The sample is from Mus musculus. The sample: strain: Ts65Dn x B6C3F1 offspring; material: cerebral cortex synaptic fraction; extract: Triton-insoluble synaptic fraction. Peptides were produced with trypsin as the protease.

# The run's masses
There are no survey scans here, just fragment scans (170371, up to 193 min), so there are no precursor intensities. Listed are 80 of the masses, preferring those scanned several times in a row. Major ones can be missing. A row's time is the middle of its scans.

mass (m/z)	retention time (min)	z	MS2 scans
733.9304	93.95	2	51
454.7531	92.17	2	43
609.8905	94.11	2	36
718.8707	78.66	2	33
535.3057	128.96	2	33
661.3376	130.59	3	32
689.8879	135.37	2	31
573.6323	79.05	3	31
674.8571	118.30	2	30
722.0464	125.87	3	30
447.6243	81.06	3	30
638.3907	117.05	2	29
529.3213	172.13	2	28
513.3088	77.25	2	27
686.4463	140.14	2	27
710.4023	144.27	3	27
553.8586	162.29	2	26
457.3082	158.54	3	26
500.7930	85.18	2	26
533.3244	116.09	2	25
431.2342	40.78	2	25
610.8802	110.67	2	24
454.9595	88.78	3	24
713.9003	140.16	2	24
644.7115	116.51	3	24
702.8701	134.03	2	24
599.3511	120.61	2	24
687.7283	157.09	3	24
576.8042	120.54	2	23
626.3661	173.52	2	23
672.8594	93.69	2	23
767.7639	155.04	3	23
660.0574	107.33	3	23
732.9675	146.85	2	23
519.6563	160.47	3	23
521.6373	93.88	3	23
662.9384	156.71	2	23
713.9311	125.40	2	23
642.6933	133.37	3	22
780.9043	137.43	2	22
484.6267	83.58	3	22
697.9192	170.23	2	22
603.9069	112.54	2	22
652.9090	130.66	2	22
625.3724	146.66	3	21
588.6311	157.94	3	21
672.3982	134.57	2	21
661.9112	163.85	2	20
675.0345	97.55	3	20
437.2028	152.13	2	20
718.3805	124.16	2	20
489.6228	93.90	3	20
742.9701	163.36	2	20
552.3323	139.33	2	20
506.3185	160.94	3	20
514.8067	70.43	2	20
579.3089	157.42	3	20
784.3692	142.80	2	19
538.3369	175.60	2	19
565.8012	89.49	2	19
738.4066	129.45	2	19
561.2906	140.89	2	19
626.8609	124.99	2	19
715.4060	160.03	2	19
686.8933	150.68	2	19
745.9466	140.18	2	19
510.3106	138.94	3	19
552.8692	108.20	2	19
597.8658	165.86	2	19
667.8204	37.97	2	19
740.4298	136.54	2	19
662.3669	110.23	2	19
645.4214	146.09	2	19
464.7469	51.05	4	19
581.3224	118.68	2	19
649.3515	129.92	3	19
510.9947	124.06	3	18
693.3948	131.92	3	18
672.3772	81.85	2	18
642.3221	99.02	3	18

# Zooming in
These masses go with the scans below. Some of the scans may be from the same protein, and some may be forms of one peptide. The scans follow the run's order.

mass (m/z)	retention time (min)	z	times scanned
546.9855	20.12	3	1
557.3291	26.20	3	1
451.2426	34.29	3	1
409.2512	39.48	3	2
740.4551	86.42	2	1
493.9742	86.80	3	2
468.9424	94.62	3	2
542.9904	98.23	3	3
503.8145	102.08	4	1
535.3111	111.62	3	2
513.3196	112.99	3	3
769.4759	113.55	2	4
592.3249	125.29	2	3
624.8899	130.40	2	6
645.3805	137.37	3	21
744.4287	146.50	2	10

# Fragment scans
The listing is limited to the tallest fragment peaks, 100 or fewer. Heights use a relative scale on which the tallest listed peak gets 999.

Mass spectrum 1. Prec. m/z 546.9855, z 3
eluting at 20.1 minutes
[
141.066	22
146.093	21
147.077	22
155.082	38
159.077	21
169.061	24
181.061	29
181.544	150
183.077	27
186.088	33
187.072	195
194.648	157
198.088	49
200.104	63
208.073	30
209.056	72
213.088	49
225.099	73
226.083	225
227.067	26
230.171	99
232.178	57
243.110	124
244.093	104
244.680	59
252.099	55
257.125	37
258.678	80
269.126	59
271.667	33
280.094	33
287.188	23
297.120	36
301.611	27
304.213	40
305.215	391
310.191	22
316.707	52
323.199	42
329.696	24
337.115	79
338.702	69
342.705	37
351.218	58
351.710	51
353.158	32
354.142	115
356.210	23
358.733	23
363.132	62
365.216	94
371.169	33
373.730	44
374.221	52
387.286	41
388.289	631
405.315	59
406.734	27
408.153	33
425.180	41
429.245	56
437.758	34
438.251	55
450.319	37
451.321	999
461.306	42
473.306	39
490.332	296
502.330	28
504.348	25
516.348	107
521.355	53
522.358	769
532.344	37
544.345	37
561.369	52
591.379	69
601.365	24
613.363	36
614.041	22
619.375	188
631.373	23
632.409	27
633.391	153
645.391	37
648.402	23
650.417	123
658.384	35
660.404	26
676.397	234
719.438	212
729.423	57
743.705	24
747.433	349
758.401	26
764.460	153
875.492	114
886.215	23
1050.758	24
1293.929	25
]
Plausible peptides:
1) K(tmtpro)GEGAQNQAK(tmtpro)	95%
Fragment ions: y1 = 451.321, y2 = 522.358, whole tag = 305.215, b5 = 747.433, b2 = 490.332, b4 = 676.397, int(GEG-H2O) = 226.083, a5 = 719.438, int(GE) = 187.072, b3 = 619.375, y3-NH3 = 633.391, y4 = 764.460, int(QN) = 243.110, y3 = 650.417, b6 = 875.492, int(GEG) = 244.093, b5-H2O^2 = 365.216, a3 = 591.379, b4^2 = 338.702, int(AQ) = 200.104, a1 = 405.315, b5-H2O = 729.423, b6-H2O^2 = 429.245, b6^2 = 438.251, b5^2 = 374.221, b2-NH3 = 473.306, int(GAQ) = 257.125, b4-H2O = 658.384, int(QNQ) = 371.169, y3-H2O = 632.409, y2-H2O = 504.348, int(GE-H2O) = 169.061, b3-H2O = 601.365, b4-H2O^2 = 329.696, a4 = 648.402, b3^2 = 310.191, int(GE-CO) = 159.077

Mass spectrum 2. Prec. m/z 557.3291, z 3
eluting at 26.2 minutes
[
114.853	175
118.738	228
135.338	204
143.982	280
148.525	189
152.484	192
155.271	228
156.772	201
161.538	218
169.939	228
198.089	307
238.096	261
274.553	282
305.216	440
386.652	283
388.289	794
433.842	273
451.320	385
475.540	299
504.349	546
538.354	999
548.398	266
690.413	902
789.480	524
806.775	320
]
Plausible peptides:
1) K(tmtpro)AEGVQSQSK(tmtpro)	90%
Fragment ions: y2 = 538.354, b4 = 690.413, b2 = 504.349, b5 = 789.480, whole tag = 305.216, y1 = 451.320

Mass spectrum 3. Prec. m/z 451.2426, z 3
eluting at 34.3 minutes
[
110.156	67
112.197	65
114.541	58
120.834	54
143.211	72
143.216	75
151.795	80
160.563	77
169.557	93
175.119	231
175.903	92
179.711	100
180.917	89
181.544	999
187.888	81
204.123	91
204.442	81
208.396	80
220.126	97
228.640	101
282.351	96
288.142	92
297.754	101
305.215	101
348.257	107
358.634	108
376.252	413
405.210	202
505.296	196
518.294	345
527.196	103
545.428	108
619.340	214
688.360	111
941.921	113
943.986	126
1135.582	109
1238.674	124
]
Plausible peptides:
1) (tmtpro)-AENSQLTER	99%
Fragment ions: b1 = 376.252, y4 = 518.294, y1 = 175.119, b3 = 619.340, y3 = 405.210, b2 = 505.296, b4-H2O = 688.360, a1 = 348.257, whole tag = 305.215

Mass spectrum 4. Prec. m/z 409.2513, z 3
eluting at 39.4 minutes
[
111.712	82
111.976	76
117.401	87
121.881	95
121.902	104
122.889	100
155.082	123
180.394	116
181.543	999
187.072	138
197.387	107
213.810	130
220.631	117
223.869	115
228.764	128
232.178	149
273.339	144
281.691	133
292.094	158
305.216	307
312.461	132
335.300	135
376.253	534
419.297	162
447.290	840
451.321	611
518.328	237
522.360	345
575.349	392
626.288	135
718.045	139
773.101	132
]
Plausible peptides:
1) (tmtpro)-AAAGEAK(tmtpro)	99%
Fragment ions: b2 = 447.290, y1 = 451.321, b1 = 376.253, b4 = 575.349, y2 = 522.360, whole tag = 305.216, b3 = 518.328, a2 = 419.297, int(GE) = 187.072

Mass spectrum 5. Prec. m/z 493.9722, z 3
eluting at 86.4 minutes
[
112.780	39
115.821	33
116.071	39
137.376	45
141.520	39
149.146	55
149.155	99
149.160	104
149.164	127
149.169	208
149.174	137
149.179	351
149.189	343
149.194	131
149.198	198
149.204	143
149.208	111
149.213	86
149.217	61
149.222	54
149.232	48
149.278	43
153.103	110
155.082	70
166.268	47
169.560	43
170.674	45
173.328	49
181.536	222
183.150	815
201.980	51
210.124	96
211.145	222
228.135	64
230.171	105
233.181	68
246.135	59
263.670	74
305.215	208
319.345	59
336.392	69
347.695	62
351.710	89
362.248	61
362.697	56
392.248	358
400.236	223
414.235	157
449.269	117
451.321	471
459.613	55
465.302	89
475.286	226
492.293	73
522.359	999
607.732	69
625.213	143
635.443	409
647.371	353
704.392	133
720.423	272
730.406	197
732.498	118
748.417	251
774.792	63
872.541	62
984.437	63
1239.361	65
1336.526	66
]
Plausible peptides:
1) (tmtpro)-STPGTPLAK(tmtpro)	99%
Fragment ions: y2 = 522.359, y1 = 451.321, y3 = 635.443, b1 = 392.248, b4 = 647.371, a5 = 720.423, b5 = 748.417, b2-H2O = 475.286, whole tag = 305.215, b5-H2O = 730.406, y4 = 732.498, a2 = 465.302

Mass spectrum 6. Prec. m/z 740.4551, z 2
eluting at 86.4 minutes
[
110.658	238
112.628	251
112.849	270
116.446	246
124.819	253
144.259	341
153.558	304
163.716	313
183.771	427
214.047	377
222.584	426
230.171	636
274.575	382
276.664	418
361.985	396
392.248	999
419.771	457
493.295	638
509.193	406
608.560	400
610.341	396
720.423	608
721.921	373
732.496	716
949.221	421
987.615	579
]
Plausible peptides:
1) (tmtpro)-STPGTPLAK(tmtpro)	90%
Fragment ions: b1 = 392.248, y4 = 732.496, b2 = 493.295, y7 = 987.615

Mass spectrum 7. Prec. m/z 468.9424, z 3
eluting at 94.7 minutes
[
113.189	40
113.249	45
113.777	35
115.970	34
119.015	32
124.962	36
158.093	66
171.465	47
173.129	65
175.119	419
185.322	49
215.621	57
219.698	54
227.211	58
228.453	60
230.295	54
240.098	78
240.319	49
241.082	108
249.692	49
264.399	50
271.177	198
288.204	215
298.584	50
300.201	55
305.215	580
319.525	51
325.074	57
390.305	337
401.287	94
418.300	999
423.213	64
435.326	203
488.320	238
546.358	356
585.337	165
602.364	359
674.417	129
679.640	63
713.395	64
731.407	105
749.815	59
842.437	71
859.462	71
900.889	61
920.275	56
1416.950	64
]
Plausible peptides:
1) (tmtpro)-LQQENSILR	99%
Fragment ions: b1 = 418.300, whole tag = 305.215, y1 = 175.119, y5 = 602.364, b2 = 546.358, a1 = 390.305, y4 = 488.320, y2 = 288.204, y2-NH3 = 271.177, y5-NH3 = 585.337, b3 = 674.417, y6 = 731.407, y3 = 401.287, y7 = 859.462, y7-NH3 = 842.437, y1-NH3 = 158.093, y6-H2O = 713.395

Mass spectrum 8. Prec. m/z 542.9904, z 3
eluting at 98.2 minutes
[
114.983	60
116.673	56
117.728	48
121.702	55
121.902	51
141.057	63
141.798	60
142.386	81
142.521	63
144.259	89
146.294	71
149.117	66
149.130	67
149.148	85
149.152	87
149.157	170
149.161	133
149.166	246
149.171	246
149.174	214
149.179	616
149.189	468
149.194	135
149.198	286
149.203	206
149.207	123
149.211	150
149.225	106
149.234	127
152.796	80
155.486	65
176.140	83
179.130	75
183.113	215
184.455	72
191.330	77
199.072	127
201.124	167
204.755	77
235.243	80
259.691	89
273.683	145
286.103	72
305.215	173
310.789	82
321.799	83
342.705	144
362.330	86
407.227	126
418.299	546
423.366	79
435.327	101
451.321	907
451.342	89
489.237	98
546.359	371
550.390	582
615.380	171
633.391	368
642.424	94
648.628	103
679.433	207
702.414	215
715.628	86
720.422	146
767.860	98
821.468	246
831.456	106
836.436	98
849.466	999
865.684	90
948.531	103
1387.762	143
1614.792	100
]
Plausible peptides:
1) (tmtpro)-LQSSEVEVK(tmtpro)	99%
Fragment ions: b5 = 849.466, y1 = 451.321, y2 = 550.390, b1 = 418.299, b2 = 546.359, b3 = 633.391, a5 = 821.468, b4-H2O = 702.414, y3 = 679.433, whole tag = 305.215, b3-H2O = 615.380, b4 = 720.422, b5-H2O = 831.456, b6 = 948.531

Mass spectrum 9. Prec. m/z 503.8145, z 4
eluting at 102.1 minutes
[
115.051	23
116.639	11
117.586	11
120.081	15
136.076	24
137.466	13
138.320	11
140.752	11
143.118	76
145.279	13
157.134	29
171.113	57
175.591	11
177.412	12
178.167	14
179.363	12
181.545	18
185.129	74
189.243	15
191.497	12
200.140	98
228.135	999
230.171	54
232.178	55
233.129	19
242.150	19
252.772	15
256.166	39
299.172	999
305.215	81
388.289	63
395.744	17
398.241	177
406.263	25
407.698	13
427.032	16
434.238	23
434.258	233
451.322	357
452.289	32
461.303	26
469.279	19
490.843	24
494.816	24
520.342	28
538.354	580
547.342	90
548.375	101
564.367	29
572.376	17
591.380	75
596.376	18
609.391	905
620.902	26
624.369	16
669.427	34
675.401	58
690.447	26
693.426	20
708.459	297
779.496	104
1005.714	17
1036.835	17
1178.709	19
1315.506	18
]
Plausible peptides:
1) (tmtpro)-EIQPPYK(tmtpro)PK(tmtpro)	99%
Fragment ions: y1 = 451.322, b1 = 434.258, y2 = 548.375, b2 = 547.342, whole tag = 305.215, b3 = 675.401, y6^2 = 669.427, y5^2 = 620.902, a1 = 406.263, immonium Y = 136.076, y3^2 = 490.843, y4^2 = 572.376

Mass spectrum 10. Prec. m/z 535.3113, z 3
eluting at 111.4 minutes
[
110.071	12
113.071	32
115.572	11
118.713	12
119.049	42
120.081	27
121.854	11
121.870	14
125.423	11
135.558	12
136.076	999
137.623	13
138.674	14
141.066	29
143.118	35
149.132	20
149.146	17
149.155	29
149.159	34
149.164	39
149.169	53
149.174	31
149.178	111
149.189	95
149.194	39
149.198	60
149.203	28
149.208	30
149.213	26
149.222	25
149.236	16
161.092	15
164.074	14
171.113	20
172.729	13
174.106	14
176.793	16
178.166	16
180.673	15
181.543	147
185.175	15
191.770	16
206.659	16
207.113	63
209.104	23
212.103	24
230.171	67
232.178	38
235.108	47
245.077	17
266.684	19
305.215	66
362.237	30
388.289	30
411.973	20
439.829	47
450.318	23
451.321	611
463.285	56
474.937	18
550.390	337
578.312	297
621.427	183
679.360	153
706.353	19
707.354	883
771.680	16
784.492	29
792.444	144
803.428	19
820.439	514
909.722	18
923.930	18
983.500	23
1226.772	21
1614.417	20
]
Plausible peptides:
1) (tmtpro)-GTDELYAVK(tmtpro)	99%
Fragment ions: immonium Y = 136.076, b4 = 707.354, y1 = 451.321, b5 = 820.439, y2 = 550.390, b3 = 578.312, y3 = 621.427, a4 = 679.360, a5 = 792.444, whole tag = 305.215, int(YA-CO) = 207.113, b2 = 463.285, int(YA) = 235.108, int(AV-CO) = 143.118, b1 = 362.237, y4 = 784.492, b6 = 983.500, int(AV) = 171.113, int(DE) = 245.077

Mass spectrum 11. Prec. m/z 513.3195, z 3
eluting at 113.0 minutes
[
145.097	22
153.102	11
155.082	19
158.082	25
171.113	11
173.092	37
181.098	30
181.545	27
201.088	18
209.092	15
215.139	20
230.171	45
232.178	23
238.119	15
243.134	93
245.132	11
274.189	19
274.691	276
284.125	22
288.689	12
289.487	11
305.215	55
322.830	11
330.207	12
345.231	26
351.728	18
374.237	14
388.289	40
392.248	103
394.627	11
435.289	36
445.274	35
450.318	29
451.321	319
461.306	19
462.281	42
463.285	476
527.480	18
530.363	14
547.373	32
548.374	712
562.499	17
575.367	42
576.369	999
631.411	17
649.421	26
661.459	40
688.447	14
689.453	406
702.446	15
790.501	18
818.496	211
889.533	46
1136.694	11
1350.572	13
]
Plausible peptides:
1) (tmtpro)-SAILEATPK(tmtpro)	99%
Fragment ions: b3 = 576.369, y2 = 548.374, b2 = 463.285, b4 = 689.453, y1 = 451.321, y2^2 = 274.691, b5 = 818.496, b1 = 392.248, int(LE) = 243.134, whole tag = 305.215, b6 = 889.533, a4 = 661.459, int(AT) = 173.092, a2 = 435.289, b2-H2O = 445.274, y3 = 649.421, int(AT-CO) = 145.097, int(LE-CO) = 215.139, int(AT-H2O) = 155.082, y4-H2O^2 = 351.728, a5 = 790.501, int(EA) = 201.088, y3-H2O = 631.411, y4-H2O = 702.446, y2-H2O = 530.363

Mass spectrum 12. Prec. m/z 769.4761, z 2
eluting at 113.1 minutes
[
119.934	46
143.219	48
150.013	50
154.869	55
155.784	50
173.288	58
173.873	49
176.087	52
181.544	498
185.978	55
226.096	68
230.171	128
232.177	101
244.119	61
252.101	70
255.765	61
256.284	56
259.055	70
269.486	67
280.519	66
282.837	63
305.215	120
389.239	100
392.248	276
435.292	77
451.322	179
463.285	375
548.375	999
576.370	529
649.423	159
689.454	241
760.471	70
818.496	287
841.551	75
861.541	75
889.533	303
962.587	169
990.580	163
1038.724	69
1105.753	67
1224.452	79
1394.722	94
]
Same neutral mass as scan 11, at another charge and at about the same time. Recurring here: scan 11's b2, b3, b4, b5, b6, y1, y2 and y3.
Plausible peptides:
1) (tmtpro)-SAILEATPK(tmtpro)	99%
Fragment ions: y2 = 548.375, b3 = 576.370, b2 = 463.285, b6 = 889.533, b5 = 818.496, b1 = 392.248, b4 = 689.454, y1 = 451.322, y6 = 962.587, b7 = 990.580, y3 = 649.423, whole tag = 305.215, a2 = 435.292, a6 = 861.541, prec-H2O^2 = 760.471

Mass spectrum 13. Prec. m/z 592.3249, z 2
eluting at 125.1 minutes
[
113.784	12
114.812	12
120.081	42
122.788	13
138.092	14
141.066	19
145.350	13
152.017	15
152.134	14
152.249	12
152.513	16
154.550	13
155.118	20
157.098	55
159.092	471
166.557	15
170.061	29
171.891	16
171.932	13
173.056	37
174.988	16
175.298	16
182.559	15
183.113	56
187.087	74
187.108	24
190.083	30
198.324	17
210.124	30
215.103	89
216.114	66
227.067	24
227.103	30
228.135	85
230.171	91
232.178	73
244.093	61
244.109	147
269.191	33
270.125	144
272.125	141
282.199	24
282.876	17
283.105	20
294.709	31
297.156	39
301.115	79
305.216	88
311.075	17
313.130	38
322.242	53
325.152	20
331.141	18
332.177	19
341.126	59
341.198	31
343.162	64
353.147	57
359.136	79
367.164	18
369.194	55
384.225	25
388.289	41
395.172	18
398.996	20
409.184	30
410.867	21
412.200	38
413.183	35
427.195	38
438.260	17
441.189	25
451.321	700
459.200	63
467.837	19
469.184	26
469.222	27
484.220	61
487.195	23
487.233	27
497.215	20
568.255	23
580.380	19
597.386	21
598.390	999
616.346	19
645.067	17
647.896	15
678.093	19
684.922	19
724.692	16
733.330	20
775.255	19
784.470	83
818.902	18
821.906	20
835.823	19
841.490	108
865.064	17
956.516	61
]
Plausible peptides:
1) AGVDGWFK(tmtpro)	98%
Fragment ions: y2 = 598.390, y1 = 451.321, immonium W = 159.092, int(GW) = 244.109, int(GVD) = 272.125, y4 = 841.490, int(VD) = 215.103, whole tag = 305.216, b3 = 228.135, y3 = 784.470, int(DGW) = 359.136, int(GW-CO) = 216.114, b4 = 343.162, y5 = 956.516, int(GV) = 157.098, immonium F = 120.081, int(DG) = 173.056, b3-H2O = 210.124, int(VD-CO) = 187.108, b6-H2O = 568.255, b7 = 733.330, b4-H2O = 325.152, y2-H2O = 580.380

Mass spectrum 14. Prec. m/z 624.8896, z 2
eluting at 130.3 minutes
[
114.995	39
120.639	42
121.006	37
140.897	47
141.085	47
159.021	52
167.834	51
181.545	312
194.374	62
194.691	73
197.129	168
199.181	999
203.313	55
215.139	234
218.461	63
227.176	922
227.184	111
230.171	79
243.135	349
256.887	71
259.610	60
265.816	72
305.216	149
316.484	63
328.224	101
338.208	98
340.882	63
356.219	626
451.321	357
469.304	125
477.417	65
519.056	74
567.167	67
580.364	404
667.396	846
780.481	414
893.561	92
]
Plausible peptides:
1) LIEILSEK(tmtpro)	99%
Fragment ions: a2 = 199.181, b2 = 227.176, y3 = 667.396, b3 = 356.219, y4 = 780.481, y2 = 580.364, y1 = 451.321, int(IE) = 243.135, int(IE-CO) = 215.139, whole tag = 305.216, b4 = 469.304, a3 = 328.224, b3-H2O = 338.208, y5 = 893.561

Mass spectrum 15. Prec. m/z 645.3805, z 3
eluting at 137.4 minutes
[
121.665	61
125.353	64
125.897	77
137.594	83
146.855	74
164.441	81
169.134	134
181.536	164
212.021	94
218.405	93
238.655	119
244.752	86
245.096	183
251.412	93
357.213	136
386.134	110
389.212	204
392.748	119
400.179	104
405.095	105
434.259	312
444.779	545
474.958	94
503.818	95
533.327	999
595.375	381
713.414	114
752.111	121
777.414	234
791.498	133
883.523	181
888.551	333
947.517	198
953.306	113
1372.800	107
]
Plausible peptides:
1) (tmtpro)-EVPM(ox)VAVPPVGSK(tmtpro)	99%
Fragment ions: b2 = 533.327, y6^2 = 444.779, y3 = 595.375, y6 = 888.551, b1 = 434.259, b4 = 777.414, b6 = 947.517, int(PM(ox)) = 245.096, b6-CH4SO = 883.523, y5 = 791.498, b4-CH4SO = 713.414

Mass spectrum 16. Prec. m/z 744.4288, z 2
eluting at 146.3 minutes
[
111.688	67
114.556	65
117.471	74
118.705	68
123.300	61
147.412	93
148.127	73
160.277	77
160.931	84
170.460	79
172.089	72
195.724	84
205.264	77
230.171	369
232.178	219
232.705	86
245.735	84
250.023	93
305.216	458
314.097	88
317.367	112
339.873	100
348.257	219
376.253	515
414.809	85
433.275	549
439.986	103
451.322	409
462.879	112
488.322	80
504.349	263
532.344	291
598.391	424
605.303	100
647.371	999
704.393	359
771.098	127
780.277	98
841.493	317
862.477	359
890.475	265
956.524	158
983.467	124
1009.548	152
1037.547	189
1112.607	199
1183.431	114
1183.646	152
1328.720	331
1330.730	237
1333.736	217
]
Compared with scan 13, the neutral mass is about 304.21 Da heavier. Shared peaks include that scan's y1, y2, y4 and y5. Moved by the same mass: scan 13's b3 to 532.344, b4 to 647.371, b7 to 1037.547.
Plausible peptides:
1) (tmtpro)-AGVDGWFK(tmtpro)	99%
Fragment ions: b4 = 647.371, b2 = 433.275, b1 = 376.253, whole tag = 305.216, y2 = 598.391, y1 = 451.322, b5 = 704.393, a6 = 862.477, y4 = 841.493, b3 = 532.344, b6 = 890.475, a3 = 504.349, a1 = 348.257, y7 = 1112.607, b7 = 1037.547, y5 = 956.524, a7 = 1009.548

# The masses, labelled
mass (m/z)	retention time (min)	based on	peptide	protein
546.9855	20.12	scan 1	K(tmtpro)GEGAQNQAK(tmtpro)	Rrbp1
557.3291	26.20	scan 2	K(tmtpro)AEGVQSQSK(tmtpro)	Rrbp1
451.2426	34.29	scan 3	(tmtpro)-AENSQLTER	Rrbp1
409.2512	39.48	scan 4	(tmtpro)-AAAGEAK(tmtpro)	Rrbp1
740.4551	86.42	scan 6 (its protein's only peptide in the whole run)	(tmtpro)-STPGTPLAK(tmtpro)	Myl6b (rests on one peptide)
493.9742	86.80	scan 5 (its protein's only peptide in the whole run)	(tmtpro)-STPGTPLAK(tmtpro)	Myl6b (rests on one peptide)
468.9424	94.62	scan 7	(tmtpro)-LQQENSILR	Rrbp1
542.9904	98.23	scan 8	(tmtpro)-LQSSEVEVK(tmtpro)	Rrbp1
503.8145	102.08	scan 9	(tmtpro)-EIQPPYK(tmtpro)PK(tmtpro)	Prkcb
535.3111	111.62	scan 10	(tmtpro)-GTDELYAVK(tmtpro)	Prkcb
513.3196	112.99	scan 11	(tmtpro)-SAILEATPK(tmtpro)	Rrbp1
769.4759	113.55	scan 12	(tmtpro)-SAILEATPK(tmtpro)	Rrbp1
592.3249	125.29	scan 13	AGVDGWFK(tmtpro)	Prkcb
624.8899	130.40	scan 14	LIEILSEK(tmtpro)	Rrbp1
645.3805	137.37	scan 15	(tmtpro)-EVPM(ox)VAVPPVGSK(tmtpro)	Rrbp1
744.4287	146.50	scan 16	(tmtpro)-AGVDGWFK(tmtpro)	Prkcb

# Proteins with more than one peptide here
- Scans 1, 2, 3, 4, 7, 8, 11, 12, 14 and 15: 9 peptides of Ribosome-binding protein 1 (Rrbp1, Q99PL5). These scans cover residues 167-188, 220-229, 702-711, 873-880, 940-946, 1001-1009, 1125-1133 and 1151-1159 of its 1605 residues.
- Scans 9, 10, 13 and 16: 3 peptides of Protein kinase C beta type (Prkcb, P68404). These scans cover residues 269-276, 363-371 and 612-620 of its 671 residues.